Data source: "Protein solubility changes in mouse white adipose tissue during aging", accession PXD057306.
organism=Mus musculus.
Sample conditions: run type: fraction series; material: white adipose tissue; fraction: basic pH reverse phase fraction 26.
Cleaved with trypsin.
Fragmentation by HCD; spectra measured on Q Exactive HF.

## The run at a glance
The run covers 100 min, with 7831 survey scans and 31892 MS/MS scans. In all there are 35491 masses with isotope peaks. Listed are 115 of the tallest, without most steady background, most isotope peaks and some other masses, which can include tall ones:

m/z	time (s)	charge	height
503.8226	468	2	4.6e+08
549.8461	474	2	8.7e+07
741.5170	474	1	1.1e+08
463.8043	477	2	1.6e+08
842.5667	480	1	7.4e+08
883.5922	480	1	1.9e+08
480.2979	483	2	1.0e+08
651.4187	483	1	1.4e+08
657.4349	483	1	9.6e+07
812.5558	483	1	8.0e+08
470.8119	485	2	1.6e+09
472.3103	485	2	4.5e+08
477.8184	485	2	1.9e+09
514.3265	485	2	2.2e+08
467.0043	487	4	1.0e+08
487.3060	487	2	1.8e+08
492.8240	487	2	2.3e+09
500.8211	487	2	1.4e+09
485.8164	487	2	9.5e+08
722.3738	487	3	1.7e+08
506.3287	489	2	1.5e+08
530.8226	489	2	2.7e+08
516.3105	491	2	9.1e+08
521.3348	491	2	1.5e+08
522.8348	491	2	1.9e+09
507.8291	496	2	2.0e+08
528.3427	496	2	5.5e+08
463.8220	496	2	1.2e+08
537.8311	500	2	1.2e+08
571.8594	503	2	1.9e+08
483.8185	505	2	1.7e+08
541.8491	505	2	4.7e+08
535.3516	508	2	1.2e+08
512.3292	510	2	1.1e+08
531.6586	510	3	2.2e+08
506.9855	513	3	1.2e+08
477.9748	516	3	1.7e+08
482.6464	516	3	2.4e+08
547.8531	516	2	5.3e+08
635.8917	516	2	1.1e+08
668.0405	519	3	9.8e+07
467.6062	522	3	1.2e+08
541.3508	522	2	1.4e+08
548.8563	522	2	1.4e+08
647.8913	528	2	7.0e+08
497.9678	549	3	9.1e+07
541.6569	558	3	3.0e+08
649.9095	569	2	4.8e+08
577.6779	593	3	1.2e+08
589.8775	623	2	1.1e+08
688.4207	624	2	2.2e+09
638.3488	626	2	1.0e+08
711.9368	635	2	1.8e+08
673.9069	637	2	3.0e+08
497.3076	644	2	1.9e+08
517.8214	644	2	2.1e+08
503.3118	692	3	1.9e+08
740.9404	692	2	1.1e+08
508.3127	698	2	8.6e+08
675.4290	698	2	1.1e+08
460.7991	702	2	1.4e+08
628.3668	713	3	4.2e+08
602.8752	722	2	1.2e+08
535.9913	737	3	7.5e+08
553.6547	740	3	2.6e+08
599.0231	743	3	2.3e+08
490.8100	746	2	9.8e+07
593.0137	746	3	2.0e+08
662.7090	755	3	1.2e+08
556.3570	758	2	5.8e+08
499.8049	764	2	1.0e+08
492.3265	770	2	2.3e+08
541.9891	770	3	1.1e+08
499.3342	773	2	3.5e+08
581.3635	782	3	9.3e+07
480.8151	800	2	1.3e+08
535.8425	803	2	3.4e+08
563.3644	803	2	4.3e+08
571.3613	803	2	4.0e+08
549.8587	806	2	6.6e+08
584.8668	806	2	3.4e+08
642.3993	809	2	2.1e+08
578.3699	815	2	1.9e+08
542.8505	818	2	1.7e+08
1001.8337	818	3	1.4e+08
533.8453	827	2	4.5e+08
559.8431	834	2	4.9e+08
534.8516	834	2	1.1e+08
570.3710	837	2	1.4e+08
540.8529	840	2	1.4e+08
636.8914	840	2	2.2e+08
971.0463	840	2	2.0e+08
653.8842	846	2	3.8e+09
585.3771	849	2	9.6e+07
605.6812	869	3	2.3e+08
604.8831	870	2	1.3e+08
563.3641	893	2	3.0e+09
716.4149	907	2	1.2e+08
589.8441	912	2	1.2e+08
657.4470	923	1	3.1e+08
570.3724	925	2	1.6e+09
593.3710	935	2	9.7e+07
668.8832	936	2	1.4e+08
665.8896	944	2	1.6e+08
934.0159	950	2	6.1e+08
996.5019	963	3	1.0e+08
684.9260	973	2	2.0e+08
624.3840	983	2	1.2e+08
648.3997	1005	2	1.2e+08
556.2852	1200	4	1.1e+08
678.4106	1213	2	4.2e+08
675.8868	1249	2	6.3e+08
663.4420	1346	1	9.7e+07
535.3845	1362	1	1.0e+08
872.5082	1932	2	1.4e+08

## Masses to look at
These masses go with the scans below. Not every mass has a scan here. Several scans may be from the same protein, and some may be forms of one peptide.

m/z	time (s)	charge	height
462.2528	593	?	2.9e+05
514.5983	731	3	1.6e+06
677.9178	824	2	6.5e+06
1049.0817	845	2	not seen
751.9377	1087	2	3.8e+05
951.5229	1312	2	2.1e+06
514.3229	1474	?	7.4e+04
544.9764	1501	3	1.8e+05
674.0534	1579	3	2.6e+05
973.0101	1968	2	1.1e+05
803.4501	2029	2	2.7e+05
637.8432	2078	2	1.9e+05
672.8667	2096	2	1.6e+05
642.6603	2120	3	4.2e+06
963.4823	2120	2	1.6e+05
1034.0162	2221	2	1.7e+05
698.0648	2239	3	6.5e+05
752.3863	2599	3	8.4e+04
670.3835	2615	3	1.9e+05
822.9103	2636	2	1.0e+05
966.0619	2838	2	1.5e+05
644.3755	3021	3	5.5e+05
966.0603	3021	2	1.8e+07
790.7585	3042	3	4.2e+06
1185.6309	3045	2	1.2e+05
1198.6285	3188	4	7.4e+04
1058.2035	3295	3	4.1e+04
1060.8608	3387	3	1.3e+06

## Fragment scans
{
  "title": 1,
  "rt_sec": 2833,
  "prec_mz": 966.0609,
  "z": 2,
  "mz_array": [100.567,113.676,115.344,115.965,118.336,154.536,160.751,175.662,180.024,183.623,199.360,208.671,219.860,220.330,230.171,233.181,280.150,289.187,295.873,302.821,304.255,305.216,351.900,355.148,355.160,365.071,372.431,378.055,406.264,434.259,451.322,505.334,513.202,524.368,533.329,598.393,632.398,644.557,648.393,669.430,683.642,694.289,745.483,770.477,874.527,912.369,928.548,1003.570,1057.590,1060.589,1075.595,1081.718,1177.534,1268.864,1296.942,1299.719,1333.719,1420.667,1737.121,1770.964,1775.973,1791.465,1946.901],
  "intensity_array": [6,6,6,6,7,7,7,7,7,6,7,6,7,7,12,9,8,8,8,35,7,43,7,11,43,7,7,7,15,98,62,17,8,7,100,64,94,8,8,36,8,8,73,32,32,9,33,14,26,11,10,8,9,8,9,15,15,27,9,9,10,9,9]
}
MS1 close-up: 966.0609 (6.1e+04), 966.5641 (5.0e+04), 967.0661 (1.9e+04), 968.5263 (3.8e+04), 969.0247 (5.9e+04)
Peak assignments: 451.322 (y1) | 598.393 (y2) | 669.430 (y3) | 770.477 (y4) | 928.548 (y6) | 1057.590 (y7) | 1299.719 (y9) | 434.259 (b1) | 533.329 (b2) | 632.398 (b3) | 745.483 (b4) | 874.527 (b5) | 1003.570 (b6) | 1060.589 (b7) | 1333.719 (b10) | 406.264 (a1) | 505.334 (a2) | 305.216 (intact tag)
Call: [+304.2071]-EVVLEEGTTAFK[+304.2071] - 0.99
From: Platelet glycoprotein 4 (Cd36, Q08857)

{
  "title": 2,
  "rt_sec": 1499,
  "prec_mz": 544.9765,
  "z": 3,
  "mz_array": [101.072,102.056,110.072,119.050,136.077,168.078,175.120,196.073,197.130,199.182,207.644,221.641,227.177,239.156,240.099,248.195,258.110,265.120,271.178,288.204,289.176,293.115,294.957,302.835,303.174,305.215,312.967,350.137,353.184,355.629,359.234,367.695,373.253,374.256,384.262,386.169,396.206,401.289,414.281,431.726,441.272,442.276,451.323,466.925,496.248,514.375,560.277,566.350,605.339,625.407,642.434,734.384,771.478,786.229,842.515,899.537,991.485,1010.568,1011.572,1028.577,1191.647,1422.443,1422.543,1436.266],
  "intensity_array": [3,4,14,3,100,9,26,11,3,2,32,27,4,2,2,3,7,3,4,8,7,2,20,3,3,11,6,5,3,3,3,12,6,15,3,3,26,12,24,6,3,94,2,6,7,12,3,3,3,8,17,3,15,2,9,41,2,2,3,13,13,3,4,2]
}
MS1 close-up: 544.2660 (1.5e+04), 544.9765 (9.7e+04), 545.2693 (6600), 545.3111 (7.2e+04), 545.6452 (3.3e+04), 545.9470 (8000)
Peak assignments: 175.120 (y1) | 288.204 (y2) | 401.289 (y3) | 514.375 (y4) | 642.434 (y5) | 771.478 (y6) | 842.515 (y7) | 899.537 (y8) | 1028.577 (y9) | 1191.647 (y10) | 442.276 (b1) | 221.641 (b1++) | 605.339 (b2) | 303.174 (b2++) | 734.384 (b3) | 367.695 (b3++) | 396.206 (b4++) | 431.726 (b5++) | 991.485 (b6) | 496.248 (b6++) | 560.277 (b7++) | 271.178 (y2-NH3) | 384.262 (y3-NH3) | 625.407 (y5-NH3) | 1010.568 (y9-H2O) | 414.281 (a1) | 199.182 (int. IL-CO) | 227.177 (int. IL) | 240.099 (int. EQ-H2O) | 258.110 (int. EQ) | 265.120 (int. YE-CO) | 293.115 (int. YE) | 350.137 (int. YEG) | 386.169 (int. GAEQ) | 101.072 (imm Q) | 102.056 (imm E) | 110.072 (imm H) | 136.077 (imm Y) | 305.215 (intact tag) | 1011.572 (y9-H2O isotope)
Call: [+304.2071]-HYEGAEQILIR - 0.99
From: L-fucose kinase (Fcsk, Q7TMC8)

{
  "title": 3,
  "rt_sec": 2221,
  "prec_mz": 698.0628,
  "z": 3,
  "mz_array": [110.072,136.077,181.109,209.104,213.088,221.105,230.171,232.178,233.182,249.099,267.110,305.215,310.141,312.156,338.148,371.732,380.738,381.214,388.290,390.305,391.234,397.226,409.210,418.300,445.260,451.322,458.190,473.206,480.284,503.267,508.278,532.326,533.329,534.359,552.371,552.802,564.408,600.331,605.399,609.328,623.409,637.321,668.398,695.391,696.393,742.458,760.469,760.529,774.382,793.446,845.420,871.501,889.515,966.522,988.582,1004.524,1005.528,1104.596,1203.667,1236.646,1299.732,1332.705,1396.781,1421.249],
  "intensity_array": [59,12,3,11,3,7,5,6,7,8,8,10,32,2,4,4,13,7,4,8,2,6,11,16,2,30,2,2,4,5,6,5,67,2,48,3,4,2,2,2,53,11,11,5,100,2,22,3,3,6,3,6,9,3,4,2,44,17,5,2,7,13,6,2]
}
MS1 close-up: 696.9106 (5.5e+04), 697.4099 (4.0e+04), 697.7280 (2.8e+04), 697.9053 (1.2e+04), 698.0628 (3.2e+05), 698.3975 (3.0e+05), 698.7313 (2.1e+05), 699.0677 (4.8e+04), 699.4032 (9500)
Peak assignments: 451.322 (y1) | 552.371 (y2) | 623.409 (y3) | 760.469 (y4) | 380.738 (y4++) | 889.515 (y5) | 445.260 (y5++) | 988.582 (y6) | 1299.732 (y9) | 1396.781 (y10) | 418.300 (b1) | 533.329 (b2) | 696.393 (b3) | 793.446 (b4) | 1005.528 (b6) | 1104.596 (b7) | 1203.667 (b8) | 1332.705 (b9) | 534.359 (y2-H2O) | 605.399 (y3-H2O) | 742.458 (y4-H2O) | 371.732 (y4-H2O++) | 871.501 (y5-H2O) | 390.305 (a1) | 668.398 (a3) | 181.109 (int. HA-CO) | 209.104 (int. HA) | 213.088 (int. PD) | 249.099 (int. EH-H2O) | 267.110 (int. EH) | 310.141 (int. PPD) | 312.156 (int. PDV) | 338.148 (int. EHA) | 409.210 (int. PPDV) | 473.206 (int. DYPP) | 508.278 (int. PPDVV) | 637.321 (int. PPDVVE) | 110.072 (imm H) | 136.077 (imm Y) | 305.215 (intact tag)
Call: [+304.2071]-IDYPPDVVEHATK[+304.2071] - 0.99
From: Inter-alpha-trypsin inhibitor heavy chain H5 (Itih5, Q8BJD1)

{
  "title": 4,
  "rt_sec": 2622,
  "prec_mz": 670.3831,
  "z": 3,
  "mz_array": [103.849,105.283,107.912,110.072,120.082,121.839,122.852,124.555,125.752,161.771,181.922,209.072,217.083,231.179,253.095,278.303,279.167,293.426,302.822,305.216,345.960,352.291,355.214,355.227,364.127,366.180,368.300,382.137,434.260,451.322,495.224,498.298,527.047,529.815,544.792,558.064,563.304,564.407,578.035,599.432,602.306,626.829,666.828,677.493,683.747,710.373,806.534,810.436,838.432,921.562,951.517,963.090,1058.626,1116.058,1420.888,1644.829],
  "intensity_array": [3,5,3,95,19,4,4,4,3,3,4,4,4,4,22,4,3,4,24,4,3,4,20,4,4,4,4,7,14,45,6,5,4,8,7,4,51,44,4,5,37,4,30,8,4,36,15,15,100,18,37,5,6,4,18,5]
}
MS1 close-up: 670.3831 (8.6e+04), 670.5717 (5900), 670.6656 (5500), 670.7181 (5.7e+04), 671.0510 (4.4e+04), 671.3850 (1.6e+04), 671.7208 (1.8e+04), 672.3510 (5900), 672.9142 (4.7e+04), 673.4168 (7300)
Peak assignments: 451.322 (y1) | 564.407 (y2) | 677.493 (y3) | 806.534 (y4) | 921.562 (y5) | 1058.626 (y6) | 529.815 (y6++) | 434.260 (b1) | 563.304 (b2) | 710.373 (b3) | 838.432 (b4) | 951.517 (b5) | 544.792 (b6++) | 602.306 (b7++) | 666.828 (b8++) | 810.436 (a4) | 253.095 (int. HD) | 364.127 (int. HDE-H2O) | 366.180 (int. IHD) | 382.137 (int. HDE) | 495.224 (int. IHDE) | 110.072 (imm H) | 120.082 (imm F) | 305.216 (intact tag)
Call: [+304.2071]-EEFQIHDELLK[+304.2071] - 0.99
From: Paladin (Pald1, P70261)

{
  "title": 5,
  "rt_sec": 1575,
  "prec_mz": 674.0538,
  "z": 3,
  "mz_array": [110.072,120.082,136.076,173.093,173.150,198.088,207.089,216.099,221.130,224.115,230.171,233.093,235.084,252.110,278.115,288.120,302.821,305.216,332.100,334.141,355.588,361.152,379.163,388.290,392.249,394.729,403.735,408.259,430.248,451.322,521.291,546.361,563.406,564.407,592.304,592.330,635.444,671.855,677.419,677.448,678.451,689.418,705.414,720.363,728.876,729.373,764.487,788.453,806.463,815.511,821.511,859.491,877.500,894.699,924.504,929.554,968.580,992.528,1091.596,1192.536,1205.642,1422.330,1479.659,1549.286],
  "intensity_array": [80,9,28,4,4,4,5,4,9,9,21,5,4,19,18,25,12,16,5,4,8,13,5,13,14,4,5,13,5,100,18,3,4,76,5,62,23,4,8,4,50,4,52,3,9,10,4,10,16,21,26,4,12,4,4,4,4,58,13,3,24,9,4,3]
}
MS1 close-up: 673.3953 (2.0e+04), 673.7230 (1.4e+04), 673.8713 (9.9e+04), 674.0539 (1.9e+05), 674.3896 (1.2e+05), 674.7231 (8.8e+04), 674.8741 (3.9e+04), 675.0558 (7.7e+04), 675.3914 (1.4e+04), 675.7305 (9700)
Peak assignments: 451.322 (y1) | 564.407 (y2) | 678.451 (y3) | 815.511 (y4) | 408.259 (y4++) | 929.554 (y5) | 392.249 (b1) | 521.291 (b2) | 592.330 (b3) | 705.414 (b4) | 806.463 (b5) | 877.500 (b6) | 992.528 (b7) | 1091.596 (b8) | 1205.642 (b9) | 671.855 (b10++) | 728.876 (b11++) | 788.453 (b5-H2O) | 859.491 (b6-H2O) | 720.363 (b11-NH3++) | 677.419 (a4) | 173.093 (int. TA) | 224.115 (int. NH-CO) | 252.110 (int. NH) | 288.120 (int. TAD) | 110.072 (imm H) | 305.216 (intact tag) | 729.373 (b11++ isotope)
Call: [+304.2071]-SEAITADVNHNLK[+304.2071] - 0.99
From: UDP-N-acetylhexosamine pyrophosphorylase (Uap1, Q91YN5)

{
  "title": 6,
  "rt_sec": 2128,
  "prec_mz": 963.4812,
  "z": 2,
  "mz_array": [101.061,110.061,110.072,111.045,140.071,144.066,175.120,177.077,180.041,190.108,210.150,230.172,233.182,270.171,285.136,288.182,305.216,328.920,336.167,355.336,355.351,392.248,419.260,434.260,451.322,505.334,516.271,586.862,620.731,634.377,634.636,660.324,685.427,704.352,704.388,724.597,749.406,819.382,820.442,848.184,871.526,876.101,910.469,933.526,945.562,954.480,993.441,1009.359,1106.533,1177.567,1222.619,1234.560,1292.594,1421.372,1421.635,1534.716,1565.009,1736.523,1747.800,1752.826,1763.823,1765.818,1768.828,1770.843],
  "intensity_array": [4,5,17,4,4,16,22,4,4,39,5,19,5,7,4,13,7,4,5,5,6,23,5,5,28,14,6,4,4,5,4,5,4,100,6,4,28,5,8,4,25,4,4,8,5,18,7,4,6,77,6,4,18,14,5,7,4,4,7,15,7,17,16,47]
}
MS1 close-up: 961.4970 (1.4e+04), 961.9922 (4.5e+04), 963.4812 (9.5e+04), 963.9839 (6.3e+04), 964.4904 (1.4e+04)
Peak assignments: 175.120 (y1) | 516.271 (y4) | 704.352 (y6) | 819.382 (y7) | 993.441 (y9) | 1106.533 (y10) | 1177.567 (y11) | 1292.594 (y12) | 1421.635 (y13) | 1534.716 (y14) | 392.248 (b1) | 505.334 (b2) | 634.377 (b3) | 749.406 (b4) | 820.442 (b5) | 933.526 (b6) | 1222.619 (b9) | 954.480 (precursor-H2O++) | 285.136 (int. HF) | 110.072 (imm H) | 305.216 (intact tag)
Call: [+304.2071]-SLEDALSSDTSGHFR - 0.90
From: Annexin A6 (Anxa6, P14824)

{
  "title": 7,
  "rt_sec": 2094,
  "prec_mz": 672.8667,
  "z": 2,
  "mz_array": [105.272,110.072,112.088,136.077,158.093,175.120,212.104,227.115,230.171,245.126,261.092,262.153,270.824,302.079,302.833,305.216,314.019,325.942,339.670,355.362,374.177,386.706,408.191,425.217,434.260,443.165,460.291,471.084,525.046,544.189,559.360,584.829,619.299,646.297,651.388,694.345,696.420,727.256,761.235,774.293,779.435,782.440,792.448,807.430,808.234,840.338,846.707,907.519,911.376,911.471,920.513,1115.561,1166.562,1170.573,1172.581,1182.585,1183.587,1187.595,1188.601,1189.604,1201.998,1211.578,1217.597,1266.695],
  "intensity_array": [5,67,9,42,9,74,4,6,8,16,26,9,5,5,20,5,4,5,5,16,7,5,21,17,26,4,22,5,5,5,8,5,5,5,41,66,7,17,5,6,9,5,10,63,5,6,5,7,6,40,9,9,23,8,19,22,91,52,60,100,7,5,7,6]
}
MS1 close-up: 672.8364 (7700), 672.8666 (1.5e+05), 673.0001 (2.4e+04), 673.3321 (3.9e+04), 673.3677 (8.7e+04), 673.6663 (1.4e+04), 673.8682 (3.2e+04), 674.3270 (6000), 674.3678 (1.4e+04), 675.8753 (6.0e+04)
Peak assignments: 175.120 (y1) | 262.153 (y2) | 425.217 (y3) | 651.388 (y5) | 911.471 (y7) | 434.260 (b1) | 694.345 (b3) | 807.430 (b4) | 920.513 (b5) | 158.093 (y1-NH3) | 245.126 (y2-NH3) | 408.191 (y3-NH3) | 779.435 (a4) | 374.177 (int. MEL) | 112.088 (imm R-NH3) | 136.077 (imm Y) | 305.216 (intact tag)
Call: [+304.2071]-EMELIYSR - 0.99
From: Major vault protein (Mvp, Q9EQK5)

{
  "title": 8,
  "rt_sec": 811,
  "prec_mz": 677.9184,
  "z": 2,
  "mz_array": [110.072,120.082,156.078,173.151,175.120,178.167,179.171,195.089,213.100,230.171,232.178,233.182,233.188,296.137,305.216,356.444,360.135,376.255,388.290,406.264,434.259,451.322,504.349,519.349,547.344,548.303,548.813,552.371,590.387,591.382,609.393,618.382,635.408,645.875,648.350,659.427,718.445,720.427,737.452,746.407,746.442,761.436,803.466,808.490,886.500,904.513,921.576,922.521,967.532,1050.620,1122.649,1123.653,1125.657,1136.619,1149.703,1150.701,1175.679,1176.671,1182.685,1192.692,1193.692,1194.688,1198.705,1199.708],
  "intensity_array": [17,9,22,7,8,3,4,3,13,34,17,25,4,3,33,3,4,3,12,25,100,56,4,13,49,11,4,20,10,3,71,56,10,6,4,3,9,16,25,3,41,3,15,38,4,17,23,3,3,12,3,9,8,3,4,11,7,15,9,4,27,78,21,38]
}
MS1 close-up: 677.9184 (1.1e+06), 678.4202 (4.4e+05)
Peak assignments: 451.322 (y1) | 552.371 (y2) | 609.393 (y3) | 737.452 (y4) | 808.490 (y5) | 921.576 (y6) | 434.259 (b1) | 547.344 (b2) | 618.382 (b3) | 746.442 (b4) | 803.466 (b5) | 904.513 (b6) | 591.382 (y3-H2O) | 720.427 (y4-NH3) | 886.500 (b6-H2O) | 406.264 (a1) | 519.349 (a2) | 590.387 (a3) | 718.445 (a4) | 305.216 (intact tag)
Call: [+304.2071]-ELAQGTK[+304.2071] - 0.99
From: Epiplakin (Eppk1, Q8R0W0)

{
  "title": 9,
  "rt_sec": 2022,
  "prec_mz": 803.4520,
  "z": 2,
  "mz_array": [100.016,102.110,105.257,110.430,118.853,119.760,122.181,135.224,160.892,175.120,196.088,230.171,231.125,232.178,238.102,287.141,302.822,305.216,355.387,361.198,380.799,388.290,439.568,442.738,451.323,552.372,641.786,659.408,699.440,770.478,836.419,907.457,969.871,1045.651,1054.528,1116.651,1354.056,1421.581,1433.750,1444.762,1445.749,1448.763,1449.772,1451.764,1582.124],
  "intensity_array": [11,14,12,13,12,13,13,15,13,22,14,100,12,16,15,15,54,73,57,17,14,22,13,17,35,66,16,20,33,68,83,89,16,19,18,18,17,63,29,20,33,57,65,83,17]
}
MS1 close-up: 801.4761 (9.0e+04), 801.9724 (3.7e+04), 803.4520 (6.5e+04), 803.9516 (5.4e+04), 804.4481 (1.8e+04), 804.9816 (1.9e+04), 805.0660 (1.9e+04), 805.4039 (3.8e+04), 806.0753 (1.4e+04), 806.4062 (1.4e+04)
Peak assignments: 451.323 (y1) | 552.372 (y2) | 699.440 (y3) | 770.478 (y4) | 659.408 (y6++) | 836.419 (b4) | 907.457 (b5) | 1054.528 (b6) | 305.216 (intact tag)
Call: [+42.0106]-MDDK[+304.2071]AFTK[+304.2071] - 0.98
From: Serine/threonine-protein phosphatase 2A catalytic subunit beta isoform (Ppp2cb, P62715)

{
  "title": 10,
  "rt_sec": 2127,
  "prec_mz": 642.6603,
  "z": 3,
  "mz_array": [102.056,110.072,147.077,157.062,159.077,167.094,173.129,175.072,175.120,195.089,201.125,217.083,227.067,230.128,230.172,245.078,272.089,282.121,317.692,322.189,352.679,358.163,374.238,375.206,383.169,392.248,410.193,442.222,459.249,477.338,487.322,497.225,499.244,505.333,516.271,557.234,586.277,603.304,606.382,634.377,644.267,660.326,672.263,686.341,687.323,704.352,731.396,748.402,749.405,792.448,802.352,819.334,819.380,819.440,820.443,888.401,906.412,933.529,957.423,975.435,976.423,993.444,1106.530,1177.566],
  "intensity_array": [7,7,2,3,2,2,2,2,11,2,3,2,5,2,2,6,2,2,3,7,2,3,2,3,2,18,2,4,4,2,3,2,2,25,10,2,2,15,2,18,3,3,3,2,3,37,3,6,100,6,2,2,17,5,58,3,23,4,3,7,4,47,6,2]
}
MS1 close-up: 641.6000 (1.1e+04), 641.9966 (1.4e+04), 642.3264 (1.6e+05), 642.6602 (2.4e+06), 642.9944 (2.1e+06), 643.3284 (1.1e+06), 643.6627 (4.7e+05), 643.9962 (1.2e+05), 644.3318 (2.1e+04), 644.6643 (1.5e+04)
Same neutral mass as scan 6, at another charge and at about the same time. Recurring here: that scan's b6, y1, y4, y6, y7, y9, y10 and y11.
Peak assignments: 175.120 (y1) | 322.189 (y2) | 459.249 (y3) | 230.128 (y3++) | 516.271 (y4) | 603.304 (y5) | 704.352 (y6) | 352.679 (y6++) | 819.380 (y7) | 410.193 (y7++) | 906.412 (y8) | 993.444 (y9) | 497.225 (y9++) | 1106.530 (y10) | 1177.566 (y11) | 392.248 (b1) | 505.333 (b2) | 634.377 (b3) | 749.405 (b4) | 820.443 (b5) | 933.529 (b6) | 442.222 (y3-NH3) | 499.244 (y4-NH3) | 586.277 (y5-NH3) | 686.341 (y6-H2O) | 687.323 (y6-NH3) | 802.352 (y7-NH3) | 888.401 (y8-H2O) | 975.435 (y9-H2O) | 976.423 (y9-NH3) | 487.322 (b2-H2O) | 731.396 (b4-H2O) | 477.338 (a2) | 606.382 (a3) | 792.448 (a5) | 147.077 (int. SS-CO) | 157.062 (int. SS-H2O) | 167.094 (int. GH-CO) | 173.129 (int. LS-CO) | 175.072 (int. SS) | 195.089 (int. GH) | 201.125 (int. LS) | 217.083 (int. DT) | 227.067 (int. ED-H2O) | 245.078 (int. ED) | 282.121 (int. SGH) | 358.163 (int. LED) | 383.169 (int. TSGH) | 102.056 (imm E) | 110.072 (imm H)
Call: [+304.2071]-SLEDALSSDTSGHFR - 0.99
From: Annexin A6 (Anxa6, P14824)

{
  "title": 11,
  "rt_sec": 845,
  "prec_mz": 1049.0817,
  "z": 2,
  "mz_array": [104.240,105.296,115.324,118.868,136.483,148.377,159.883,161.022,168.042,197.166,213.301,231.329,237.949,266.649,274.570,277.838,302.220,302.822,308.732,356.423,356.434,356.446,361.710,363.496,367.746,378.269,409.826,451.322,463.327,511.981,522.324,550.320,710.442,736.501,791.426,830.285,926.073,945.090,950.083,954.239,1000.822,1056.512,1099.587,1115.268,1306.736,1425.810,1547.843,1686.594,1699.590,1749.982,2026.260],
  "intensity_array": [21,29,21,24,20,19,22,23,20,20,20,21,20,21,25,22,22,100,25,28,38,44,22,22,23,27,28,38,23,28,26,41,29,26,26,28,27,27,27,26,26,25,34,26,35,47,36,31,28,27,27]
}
Peak assignments: 451.322 (y1) | 710.442 (y4) | 1306.736 (y11) | 1547.843 (y14) | 550.320 (b3) | 791.426 (b6) | 378.269 (a1) | 522.324 (a3)
Call: [+304.2071]-TGSPGSPSAGGVQSTAK[+304.2071] - 0.65
From: Cytoplasmic dynein 1 light intermediate chain 2 (Dync1li2, Q6PDL0), if the peptide is right

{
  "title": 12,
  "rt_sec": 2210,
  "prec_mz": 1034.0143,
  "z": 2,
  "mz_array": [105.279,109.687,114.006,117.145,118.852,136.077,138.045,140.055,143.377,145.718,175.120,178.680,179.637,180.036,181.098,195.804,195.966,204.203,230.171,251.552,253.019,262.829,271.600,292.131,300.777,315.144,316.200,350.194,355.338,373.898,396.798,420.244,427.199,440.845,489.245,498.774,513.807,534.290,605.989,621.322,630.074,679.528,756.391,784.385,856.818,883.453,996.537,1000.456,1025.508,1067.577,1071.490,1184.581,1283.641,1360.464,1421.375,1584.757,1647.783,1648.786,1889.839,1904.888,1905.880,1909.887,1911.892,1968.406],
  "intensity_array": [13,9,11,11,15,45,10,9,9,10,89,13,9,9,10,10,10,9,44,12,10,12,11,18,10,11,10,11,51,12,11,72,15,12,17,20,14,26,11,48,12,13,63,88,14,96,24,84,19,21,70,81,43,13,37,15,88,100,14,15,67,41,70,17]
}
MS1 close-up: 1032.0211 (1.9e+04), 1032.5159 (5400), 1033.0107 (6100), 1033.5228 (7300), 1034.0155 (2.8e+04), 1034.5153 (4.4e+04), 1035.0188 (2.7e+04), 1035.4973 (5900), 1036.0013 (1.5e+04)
Peak assignments: 175.120 (y1) | 489.245 (y4) | 1000.456 (y8) | 1071.490 (y9) | 1184.581 (y10) | 1283.641 (y11) | 1647.783 (y14) | 420.244 (b1) | 534.290 (b2) | 621.322 (b3) | 784.385 (b4) | 883.453 (b5) | 996.537 (b6) | 1067.577 (b7) | 756.391 (a4) | 1025.508 (precursor-NH3++) | 292.131 (int. YQ) | 136.077 (imm Y) | 1648.786 (y14 isotope)
Call: [+304.2071]-DNSYVIAGYYQANER - 0.99
From: ER membrane protein complex subunit 8 (Emc8, O70378)

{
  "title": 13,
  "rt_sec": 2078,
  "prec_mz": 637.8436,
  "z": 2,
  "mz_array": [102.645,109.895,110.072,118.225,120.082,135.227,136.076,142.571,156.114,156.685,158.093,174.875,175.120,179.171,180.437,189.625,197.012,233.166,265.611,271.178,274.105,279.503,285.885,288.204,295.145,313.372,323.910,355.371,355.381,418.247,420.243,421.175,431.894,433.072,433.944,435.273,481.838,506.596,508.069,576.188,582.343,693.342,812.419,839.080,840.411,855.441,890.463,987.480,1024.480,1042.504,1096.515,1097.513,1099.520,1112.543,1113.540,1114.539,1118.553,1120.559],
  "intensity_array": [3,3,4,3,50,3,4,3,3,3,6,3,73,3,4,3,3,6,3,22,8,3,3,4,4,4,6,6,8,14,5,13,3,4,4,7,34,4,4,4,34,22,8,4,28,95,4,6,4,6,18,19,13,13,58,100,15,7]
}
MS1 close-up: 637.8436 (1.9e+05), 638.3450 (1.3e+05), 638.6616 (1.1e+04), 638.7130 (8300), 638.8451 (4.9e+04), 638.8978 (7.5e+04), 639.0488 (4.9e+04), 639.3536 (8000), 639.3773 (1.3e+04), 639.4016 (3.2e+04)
Peak assignments: 175.120 (y1) | 288.204 (y2) | 435.273 (y3) | 582.343 (y4) | 855.441 (y7) | 420.243 (b1) | 693.342 (b4) | 840.411 (b5) | 987.480 (b6) | 158.093 (y1-NH3) | 271.178 (y2-NH3) | 418.247 (y3-NH3) | 812.419 (a5) | 274.105 (int. SGE) | 295.145 (int. FF) | 421.175 (int. SGEF) | 120.082 (imm F)
Call: [+304.2071]-DSGEFFIR - 0.98
From: Collagen alpha-1(XV) chain (Col15a1, O35206)

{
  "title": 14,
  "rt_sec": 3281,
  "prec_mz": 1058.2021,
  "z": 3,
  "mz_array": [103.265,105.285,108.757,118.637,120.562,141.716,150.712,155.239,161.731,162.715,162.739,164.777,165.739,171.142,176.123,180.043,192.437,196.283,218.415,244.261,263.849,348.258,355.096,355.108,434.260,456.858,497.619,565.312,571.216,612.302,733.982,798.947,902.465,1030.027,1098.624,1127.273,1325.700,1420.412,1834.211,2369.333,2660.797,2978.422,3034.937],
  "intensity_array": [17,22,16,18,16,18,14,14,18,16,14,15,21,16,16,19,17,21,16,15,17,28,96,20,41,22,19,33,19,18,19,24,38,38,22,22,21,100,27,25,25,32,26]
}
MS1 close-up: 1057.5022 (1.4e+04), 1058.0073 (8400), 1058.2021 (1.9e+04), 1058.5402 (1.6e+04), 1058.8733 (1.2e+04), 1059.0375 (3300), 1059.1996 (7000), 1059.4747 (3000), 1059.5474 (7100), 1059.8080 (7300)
Peak assignments: 565.312 (y5) | 1030.027 (y16++) | 434.260 (b1) | 902.465 (b5)
Call: [+304.2071]-EYTGFPDPYDELNSGK[+304.2071]GEGVAYR - 0.60
From: Myoferlin (Myof, Q69ZN7), if the peptide is right

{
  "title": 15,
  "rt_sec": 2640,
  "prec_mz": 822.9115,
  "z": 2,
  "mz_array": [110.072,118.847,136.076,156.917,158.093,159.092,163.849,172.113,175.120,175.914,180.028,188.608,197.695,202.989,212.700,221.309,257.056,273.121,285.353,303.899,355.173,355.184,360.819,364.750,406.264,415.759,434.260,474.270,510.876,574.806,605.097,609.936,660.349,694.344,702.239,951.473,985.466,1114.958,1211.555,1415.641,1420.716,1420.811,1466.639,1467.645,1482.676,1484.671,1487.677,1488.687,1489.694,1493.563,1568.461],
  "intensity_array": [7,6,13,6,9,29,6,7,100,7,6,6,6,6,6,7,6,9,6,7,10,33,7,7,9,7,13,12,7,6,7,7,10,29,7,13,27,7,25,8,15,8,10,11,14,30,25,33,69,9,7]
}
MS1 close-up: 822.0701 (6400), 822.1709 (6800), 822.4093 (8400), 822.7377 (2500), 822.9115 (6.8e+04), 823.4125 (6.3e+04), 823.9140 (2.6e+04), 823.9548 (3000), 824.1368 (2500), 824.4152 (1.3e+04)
Peak assignments: 175.120 (y1) | 474.270 (y4) | 660.349 (y5) | 951.473 (y7) | 1211.555 (y9) | 434.260 (b1) | 694.344 (b3) | 985.466 (b5) | 158.093 (y1-NH3) | 273.121 (y2-NH3) | 406.264 (a1) | 136.076 (imm Y) | 159.092 (imm W)
Call: [+304.2071]-EMEQYWAIDR - 0.99
From: Complement component C8 beta chain (C8b, Q8BH35)

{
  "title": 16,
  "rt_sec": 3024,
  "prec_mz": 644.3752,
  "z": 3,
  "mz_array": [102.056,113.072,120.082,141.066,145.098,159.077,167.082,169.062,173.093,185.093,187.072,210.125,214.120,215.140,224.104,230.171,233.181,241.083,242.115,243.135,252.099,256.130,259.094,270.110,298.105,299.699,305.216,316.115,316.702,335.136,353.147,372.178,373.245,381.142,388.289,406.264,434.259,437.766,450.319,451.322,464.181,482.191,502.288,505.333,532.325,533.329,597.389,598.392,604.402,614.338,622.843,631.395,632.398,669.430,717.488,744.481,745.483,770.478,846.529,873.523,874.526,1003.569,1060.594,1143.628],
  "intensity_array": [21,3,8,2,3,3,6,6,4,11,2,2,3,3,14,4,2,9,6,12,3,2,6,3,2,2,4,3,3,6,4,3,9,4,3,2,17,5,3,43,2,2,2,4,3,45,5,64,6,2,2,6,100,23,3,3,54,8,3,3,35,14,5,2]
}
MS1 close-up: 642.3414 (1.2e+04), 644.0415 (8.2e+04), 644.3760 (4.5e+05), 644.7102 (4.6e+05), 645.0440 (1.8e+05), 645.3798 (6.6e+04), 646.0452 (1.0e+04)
Same neutral mass as scan 1, in a different charge state, but 3 min later. Shared peaks include scan 1's b4, b5, b6, b7, y1, y2, y3 and y4.
Peak assignments: 451.322 (y1) | 598.392 (y2) | 299.699 (y2++) | 669.430 (y3) | 770.478 (y4) | 434.259 (b1) | 533.329 (b2) | 632.398 (b3) | 745.483 (b4) | 874.526 (b5) | 1003.569 (b6) | 1060.594 (b7) | 1143.628 (b8-H2O) | 406.264 (a1) | 505.333 (a2) | 604.402 (a3) | 717.488 (a4) | 846.529 (a5) | 141.066 (int. GT-H2O) | 145.098 (int. TA-CO) | 159.077 (int. GT) | 169.062 (int. EG-H2O) | 173.093 (int. TA) | 187.072 (int. EG) | 215.140 (int. LE-CO) | 241.083 (int. EE-H2O) | 243.135 (int. LE) | 259.094 (int. EE) | 298.105 (int. EEG-H2O) | 316.115 (int. EEG) | 372.178 (int. LEE) | 102.056 (imm E) | 120.082 (imm F) | 305.216 (intact tag)
Call: [+304.2071]-EVVLEEGTTAFK[+304.2071] - 0.99
From: Platelet glycoprotein 4 (Cd36, Q08857)

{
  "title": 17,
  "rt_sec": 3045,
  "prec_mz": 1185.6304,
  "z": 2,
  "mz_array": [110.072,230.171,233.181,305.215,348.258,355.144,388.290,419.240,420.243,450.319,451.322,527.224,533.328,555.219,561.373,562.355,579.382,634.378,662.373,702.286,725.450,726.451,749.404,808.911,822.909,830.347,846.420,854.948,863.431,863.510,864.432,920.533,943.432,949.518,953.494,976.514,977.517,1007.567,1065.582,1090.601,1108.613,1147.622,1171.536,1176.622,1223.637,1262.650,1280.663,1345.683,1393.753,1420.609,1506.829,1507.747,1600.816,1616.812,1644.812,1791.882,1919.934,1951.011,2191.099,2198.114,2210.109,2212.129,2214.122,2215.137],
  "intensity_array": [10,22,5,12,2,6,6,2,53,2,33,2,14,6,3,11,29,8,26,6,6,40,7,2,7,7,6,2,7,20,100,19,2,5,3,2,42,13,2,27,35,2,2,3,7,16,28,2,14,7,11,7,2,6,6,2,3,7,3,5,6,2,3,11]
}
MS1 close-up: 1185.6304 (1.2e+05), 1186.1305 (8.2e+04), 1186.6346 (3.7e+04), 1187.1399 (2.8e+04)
Peak assignments: 451.322 (y1) | 579.382 (y2) | 726.451 (y3) | 863.510 (y4) | 920.533 (y5) | 1007.567 (y6) | 1108.613 (y7) | 1223.637 (y8) | 1280.663 (y9) | 1393.753 (y10) | 1506.829 (y11) | 854.948 (y13++) | 1951.011 (y15) | 420.243 (b1) | 533.328 (b2) | 662.373 (b3) | 749.404 (b4) | 864.432 (b5) | 977.517 (b6) | 1090.601 (b7) | 1147.622 (b8) | 1262.650 (b9) | 1507.747 (b12) | 1644.812 (b13) | 822.909 (b13++) | 1791.882 (b14) | 1919.934 (b15) | 561.373 (y2-H2O) | 562.355 (y2-NH3) | 846.420 (b5-H2O) | 1345.683 (b10-H2O) | 634.378 (a3) | 949.518 (a6) | 1616.812 (a13) | 1176.622 (precursor-H2O++) | 110.072 (imm H) | 305.215 (intact tag)
Call: [+304.2071]-DLESDIIGDTSGHFQK[+304.2071] - 0.99
From: Annexin A6 (Anxa6, P14824)

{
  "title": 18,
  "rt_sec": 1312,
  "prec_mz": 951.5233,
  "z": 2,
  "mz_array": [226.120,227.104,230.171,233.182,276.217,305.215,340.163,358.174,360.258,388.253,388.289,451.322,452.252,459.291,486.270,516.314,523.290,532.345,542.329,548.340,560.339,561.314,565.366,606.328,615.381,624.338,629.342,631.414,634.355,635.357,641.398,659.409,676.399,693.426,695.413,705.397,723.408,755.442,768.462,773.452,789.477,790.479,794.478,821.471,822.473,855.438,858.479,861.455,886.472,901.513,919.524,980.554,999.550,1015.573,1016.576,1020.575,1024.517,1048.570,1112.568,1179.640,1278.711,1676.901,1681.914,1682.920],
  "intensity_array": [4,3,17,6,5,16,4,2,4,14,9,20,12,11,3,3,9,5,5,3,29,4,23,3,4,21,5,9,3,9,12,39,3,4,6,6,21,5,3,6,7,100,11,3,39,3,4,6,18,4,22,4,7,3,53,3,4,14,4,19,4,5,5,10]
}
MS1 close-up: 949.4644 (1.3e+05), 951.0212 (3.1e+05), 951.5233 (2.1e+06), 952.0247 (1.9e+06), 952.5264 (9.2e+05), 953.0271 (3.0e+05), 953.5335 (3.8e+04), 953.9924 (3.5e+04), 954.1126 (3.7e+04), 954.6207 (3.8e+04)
Peak assignments: 451.322 (y1) | 565.366 (y2) | 693.426 (y3) | 790.479 (y4) | 919.524 (y5) | 1016.576 (y6) | 1179.640 (y7) | 1278.711 (y8) | 452.252 (b1) | 523.290 (b2) | 624.338 (b3) | 723.408 (b4) | 886.472 (b5) | 1112.568 (b7) | 548.340 (y2-NH3) | 676.399 (y3-NH3) | 773.452 (y4-NH3) | 901.513 (y5-H2O) | 999.550 (y6-NH3) | 459.291 (b2-CH4SO) | 560.339 (b3-CH4SO) | 606.328 (b3-H2O) | 659.409 (b4-CH4SO) | 705.397 (b4-H2O) | 822.473 (b5-CH4SO) | 1048.570 (b7-CH4SO) | 695.413 (a4) | 858.479 (a5) | 226.120 (int. PQ) | 227.104 (int. PE) | 340.163 (int. PQN) | 305.215 (intact tag)
Call: [+304.2071]-M[+15.9949]ATVYPEPQNK[+304.2071] - 0.99
From: NADP-dependent malic enzyme (Me1, P06801)

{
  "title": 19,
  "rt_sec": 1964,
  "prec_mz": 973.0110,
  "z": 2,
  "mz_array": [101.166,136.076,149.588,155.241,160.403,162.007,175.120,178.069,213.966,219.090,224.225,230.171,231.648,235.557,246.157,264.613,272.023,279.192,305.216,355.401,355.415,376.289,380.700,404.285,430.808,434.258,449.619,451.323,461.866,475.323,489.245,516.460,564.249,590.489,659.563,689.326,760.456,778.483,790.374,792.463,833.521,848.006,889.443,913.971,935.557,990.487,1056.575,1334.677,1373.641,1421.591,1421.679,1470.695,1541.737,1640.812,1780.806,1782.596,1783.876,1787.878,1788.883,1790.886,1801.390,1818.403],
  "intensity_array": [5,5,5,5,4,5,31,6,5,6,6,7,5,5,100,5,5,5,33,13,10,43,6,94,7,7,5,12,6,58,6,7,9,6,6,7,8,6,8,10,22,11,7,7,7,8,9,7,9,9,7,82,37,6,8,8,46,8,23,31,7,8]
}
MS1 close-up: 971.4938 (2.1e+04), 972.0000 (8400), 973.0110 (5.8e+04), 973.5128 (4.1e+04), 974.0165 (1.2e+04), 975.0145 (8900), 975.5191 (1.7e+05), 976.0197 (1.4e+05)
Peak assignments: 175.120 (y1) | 246.157 (y2) | 489.245 (y4) | 689.326 (y6) | 790.374 (y7) | 889.443 (y8) | 990.487 (y9) | 1373.641 (y12) | 1470.695 (y13) | 1541.737 (y14) | 404.285 (b1) | 475.323 (b2) | 792.463 (b5) | 1056.575 (b7) | 376.289 (a1) | 136.076 (imm Y) | 305.216 (intact tag)
Call: [+304.2071]-VAPGYYTVTAEQDAR - 0.99
From: Integrin beta-4 (Itgb4, A2A863)

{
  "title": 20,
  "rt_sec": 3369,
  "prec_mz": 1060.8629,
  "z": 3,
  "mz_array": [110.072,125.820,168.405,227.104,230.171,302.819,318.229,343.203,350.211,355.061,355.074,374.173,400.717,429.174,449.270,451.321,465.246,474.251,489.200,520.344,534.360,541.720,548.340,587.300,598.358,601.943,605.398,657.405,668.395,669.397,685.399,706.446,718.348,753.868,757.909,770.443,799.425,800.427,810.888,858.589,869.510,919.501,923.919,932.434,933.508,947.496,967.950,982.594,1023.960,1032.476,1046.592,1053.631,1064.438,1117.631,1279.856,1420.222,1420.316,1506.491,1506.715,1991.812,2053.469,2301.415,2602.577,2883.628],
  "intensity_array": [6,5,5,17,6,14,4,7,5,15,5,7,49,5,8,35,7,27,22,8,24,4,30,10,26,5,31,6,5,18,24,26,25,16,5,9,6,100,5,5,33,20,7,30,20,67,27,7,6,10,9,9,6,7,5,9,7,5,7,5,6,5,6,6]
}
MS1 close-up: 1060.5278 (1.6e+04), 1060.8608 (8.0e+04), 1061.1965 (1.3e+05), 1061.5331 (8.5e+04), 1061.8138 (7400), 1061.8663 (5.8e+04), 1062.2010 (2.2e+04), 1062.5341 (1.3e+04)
Peak assignments: 451.321 (y1) | 598.358 (y2) | 669.397 (y3) | 770.443 (y4) | 933.508 (y5) | 1046.592 (y6) | 1117.631 (y7) | 449.270 (b2) | 548.340 (b3) | 685.399 (b4) | 343.203 (b4++) | 800.427 (b5) | 400.717 (b5++) | 947.496 (b6) | 474.251 (b6++) | 587.300 (b8++) | 718.348 (b10++) | 1506.715 (b11) | 753.868 (b11++) | 810.888 (b12++) | 932.434 (b14++) | 967.950 (b15++) | 1032.476 (b16++) | 534.360 (y2-CH4SO) | 605.398 (y3-CH4SO) | 706.446 (y4-CH4SO) | 869.510 (y5-CH4SO) | 982.594 (y6-CH4SO) | 1053.631 (y7-CH4SO) | 465.246 (b6-H2O++) | 923.919 (b14-NH3++) | 1023.960 (b16-NH3++) | 520.344 (a3) | 657.405 (a4) | 919.501 (a6) | 227.104 (int. PE) | 374.173 (int. FPE) | 429.174 (int. DANQ) | 489.200 (int. DFPE) | 110.072 (imm H)
Call: [+304.2071]-GSVHDFPEFDANQDAEALYTAM[+15.9949]K[+304.2071] - 0.99
From: Annexin A6 (Anxa6, P14824)

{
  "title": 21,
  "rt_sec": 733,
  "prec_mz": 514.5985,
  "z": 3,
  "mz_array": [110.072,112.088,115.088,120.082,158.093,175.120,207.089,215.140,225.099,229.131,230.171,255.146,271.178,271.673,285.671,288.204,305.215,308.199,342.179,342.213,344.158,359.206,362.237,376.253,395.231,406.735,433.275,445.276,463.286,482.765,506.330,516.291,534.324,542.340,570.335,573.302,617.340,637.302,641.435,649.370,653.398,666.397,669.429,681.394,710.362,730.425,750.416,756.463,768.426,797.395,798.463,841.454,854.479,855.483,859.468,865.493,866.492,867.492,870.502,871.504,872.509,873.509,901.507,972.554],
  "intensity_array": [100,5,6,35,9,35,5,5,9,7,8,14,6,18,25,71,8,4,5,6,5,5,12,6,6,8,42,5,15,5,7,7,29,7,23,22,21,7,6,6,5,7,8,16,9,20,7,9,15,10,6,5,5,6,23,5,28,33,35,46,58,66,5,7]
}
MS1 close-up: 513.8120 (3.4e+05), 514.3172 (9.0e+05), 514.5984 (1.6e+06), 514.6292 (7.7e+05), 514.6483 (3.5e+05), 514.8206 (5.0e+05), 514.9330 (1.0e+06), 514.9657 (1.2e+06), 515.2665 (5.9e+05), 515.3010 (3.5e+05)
Peak assignments: 175.120 (y1) | 288.204 (y2) | 637.302 (y5) | 376.253 (b1) | 463.286 (b2) | 534.324 (b3) | 681.394 (b4) | 768.426 (b5) | 158.093 (y1-NH3) | 271.178 (y2-NH3) | 573.302 (y5-CH4SO) | 710.362 (y6-CH4SO) | 797.395 (y7-CH4SO) | 445.276 (b2-H2O) | 750.416 (b5-H2O) | 506.330 (a3) | 653.398 (a4) | 110.072 (imm H) | 112.088 (imm R-NH3) | 120.082 (imm F) | 305.215 (intact tag)
Call: [+304.2071]-ASAFSHSM[+15.9949]DLR - 0.99
From: Isoform 2 of Hormone-sensitive lipase (Lipe, P54310-2) (or a close relative)

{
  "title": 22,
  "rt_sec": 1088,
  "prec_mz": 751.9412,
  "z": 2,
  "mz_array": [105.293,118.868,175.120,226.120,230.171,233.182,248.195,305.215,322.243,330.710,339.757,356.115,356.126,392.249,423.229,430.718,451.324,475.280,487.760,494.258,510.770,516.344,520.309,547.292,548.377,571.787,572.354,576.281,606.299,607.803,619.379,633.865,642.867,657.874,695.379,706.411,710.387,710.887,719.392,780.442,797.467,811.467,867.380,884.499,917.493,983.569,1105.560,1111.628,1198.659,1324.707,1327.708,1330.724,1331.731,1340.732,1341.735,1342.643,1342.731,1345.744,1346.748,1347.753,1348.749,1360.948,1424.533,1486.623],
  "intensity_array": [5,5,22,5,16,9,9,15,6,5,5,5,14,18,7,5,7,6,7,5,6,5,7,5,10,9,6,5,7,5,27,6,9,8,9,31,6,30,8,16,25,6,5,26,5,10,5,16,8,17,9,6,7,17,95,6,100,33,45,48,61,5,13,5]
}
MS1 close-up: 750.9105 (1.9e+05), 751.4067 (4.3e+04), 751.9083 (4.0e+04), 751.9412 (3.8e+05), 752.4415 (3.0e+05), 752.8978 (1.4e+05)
Peak assignments: 175.120 (y1) | 572.354 (y5) | 797.467 (y7) | 884.499 (y8) | 983.569 (y9) | 1111.628 (y10) | 392.249 (b1) | 520.309 (b2) | 619.379 (b3) | 706.411 (b4) | 780.442 (y7-NH3) | 305.215 (intact tag)
Call: [+304.2071]-SQVSPQGLQVR - 0.99
From: Integrin beta-4 (Itgb4, A2A863)

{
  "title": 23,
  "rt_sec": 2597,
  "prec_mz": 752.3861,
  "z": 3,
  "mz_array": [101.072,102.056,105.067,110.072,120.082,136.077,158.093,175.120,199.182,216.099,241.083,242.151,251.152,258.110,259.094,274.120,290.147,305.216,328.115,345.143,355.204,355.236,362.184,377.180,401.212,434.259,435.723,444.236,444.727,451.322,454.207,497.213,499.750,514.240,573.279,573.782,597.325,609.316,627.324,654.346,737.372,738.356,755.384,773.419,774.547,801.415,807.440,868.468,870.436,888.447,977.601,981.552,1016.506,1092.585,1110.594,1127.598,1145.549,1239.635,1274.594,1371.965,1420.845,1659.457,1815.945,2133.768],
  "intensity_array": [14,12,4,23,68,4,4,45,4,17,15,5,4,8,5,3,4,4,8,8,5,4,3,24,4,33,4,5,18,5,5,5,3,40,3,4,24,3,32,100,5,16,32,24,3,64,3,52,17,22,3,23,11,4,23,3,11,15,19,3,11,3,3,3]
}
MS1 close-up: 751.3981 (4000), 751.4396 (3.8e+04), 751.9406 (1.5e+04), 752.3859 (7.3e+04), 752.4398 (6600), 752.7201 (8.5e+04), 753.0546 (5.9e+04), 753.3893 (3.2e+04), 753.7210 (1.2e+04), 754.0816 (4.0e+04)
Peak assignments: 175.120 (y1) | 290.147 (y2) | 377.180 (y3) | 514.240 (y4) | 627.324 (y5) | 755.384 (y6) | 868.468 (y7) | 981.552 (y8) | 1110.594 (y9) | 1239.635 (y10) | 434.259 (b1) | 597.325 (b2) | 654.346 (b3) | 801.415 (b4) | 888.447 (b5) | 1016.506 (b6) | 1145.549 (b7) | 1274.594 (b8) | 158.093 (y1-NH3) | 497.213 (y4-NH3) | 609.316 (y5-H2O) | 737.372 (y6-H2O) | 738.356 (y6-NH3) | 1092.585 (y9-H2O) | 870.436 (b5-H2O) | 773.419 (a4) | 216.099 (int. SQ) | 241.083 (int. EE-H2O) | 242.151 (int. LQ) | 251.152 (int. LH) | 258.110 (int. QE) | 259.094 (int. EE) | 345.143 (int. SQE) | 355.236 (int. ILQ) | 101.072 (imm Q) | 102.056 (imm E) | 110.072 (imm H) | 120.082 (imm F) | 136.077 (imm Y) | 305.216 (intact tag)
Call: [+304.2071]-EYGFSQEEILQLHSDR - 0.99
From: Alpha-methylacyl-CoA racemase (Amacr, O09174)

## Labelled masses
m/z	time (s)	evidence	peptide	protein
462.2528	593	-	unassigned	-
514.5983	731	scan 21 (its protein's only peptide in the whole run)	[+304.2071]-ASAFSHSM[+15.9949]DLR	Lipe (or a close relative) (rests on one peptide)
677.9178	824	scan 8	[+304.2071]-ELAQGTK[+304.2071]	Eppk1
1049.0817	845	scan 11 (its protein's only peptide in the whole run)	[+304.2071]-TGSPGSPSAGGVQSTAK[+304.2071] (uncertain)	Dync1li2, if the peptide is right (rests on one peptide)
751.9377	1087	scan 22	[+304.2071]-SQVSPQGLQVR	Itgb4
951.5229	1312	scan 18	[+304.2071]-M[+15.9949]ATVYPEPQNK[+304.2071]	Me1
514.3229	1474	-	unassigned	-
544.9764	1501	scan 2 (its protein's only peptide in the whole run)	[+304.2071]-HYEGAEQILIR	Fcsk (rests on one peptide)
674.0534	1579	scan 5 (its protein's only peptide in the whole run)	[+304.2071]-SEAITADVNHNLK[+304.2071]	Uap1 (rests on one peptide)
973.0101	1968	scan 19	[+304.2071]-VAPGYYTVTAEQDAR	Itgb4
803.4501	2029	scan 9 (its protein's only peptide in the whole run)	[+42.0106]-MDDK[+304.2071]AFTK[+304.2071]	Ppp2cb (rests on one peptide)
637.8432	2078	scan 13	[+304.2071]-DSGEFFIR	Col15a1
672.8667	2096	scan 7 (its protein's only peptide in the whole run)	[+304.2071]-EMELIYSR	Mvp (rests on one peptide)
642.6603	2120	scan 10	[+304.2071]-SLEDALSSDTSGHFR	Anxa6
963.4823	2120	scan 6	[+304.2071]-SLEDALSSDTSGHFR	Anxa6
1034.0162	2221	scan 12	[+304.2071]-DNSYVIAGYYQANER	Emc8
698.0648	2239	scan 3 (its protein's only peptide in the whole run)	[+304.2071]-IDYPPDVVEHATK[+304.2071]	Itih5 (rests on one peptide)
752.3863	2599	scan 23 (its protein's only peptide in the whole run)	[+304.2071]-EYGFSQEEILQLHSDR	Amacr (rests on one peptide)
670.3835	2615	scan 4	[+304.2071]-EEFQIHDELLK[+304.2071]	Pald1
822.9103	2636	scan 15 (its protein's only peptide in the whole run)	[+304.2071]-EMEQYWAIDR	C8b (rests on one peptide)
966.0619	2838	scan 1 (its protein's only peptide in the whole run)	[+304.2071]-EVVLEEGTTAFK[+304.2071]	Cd36 (rests on one peptide)
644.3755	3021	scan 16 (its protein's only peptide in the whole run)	[+304.2071]-EVVLEEGTTAFK[+304.2071]	Cd36 (rests on one peptide)
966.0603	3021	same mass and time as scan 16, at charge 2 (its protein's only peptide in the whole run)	[+304.2071]-EVVLEEGTTAFK[+304.2071]	Cd36 (rests on one peptide)
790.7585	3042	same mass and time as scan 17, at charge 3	[+304.2071]-DLESDIIGDTSGHFQK[+304.2071]	Anxa6
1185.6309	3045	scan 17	[+304.2071]-DLESDIIGDTSGHFQK[+304.2071]	Anxa6
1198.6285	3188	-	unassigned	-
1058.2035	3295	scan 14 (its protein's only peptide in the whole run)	[+304.2071]-EYTGFPDPYDELNSGK[+304.2071]GEGVAYR (uncertain)	Myof, if the peptide is right (rests on one peptide)
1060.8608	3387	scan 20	[+304.2071]-GSVHDFPEFDANQDAEALYTAM[+15.9949]K[+304.2071]	Anxa6

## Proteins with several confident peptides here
- Scans 6, 10, 17 and 20: 3 peptides of Annexin A6 (Anxa6, P14824). These scans cover residues 12-34, 141-156 and 484-498 of its 673 residues.
- Scans 19 and 22: 2 peptides of Integrin beta-4 (Itgb4, A2A863). These scans cover residues 100-110 and 918-932 of its 1818 residues.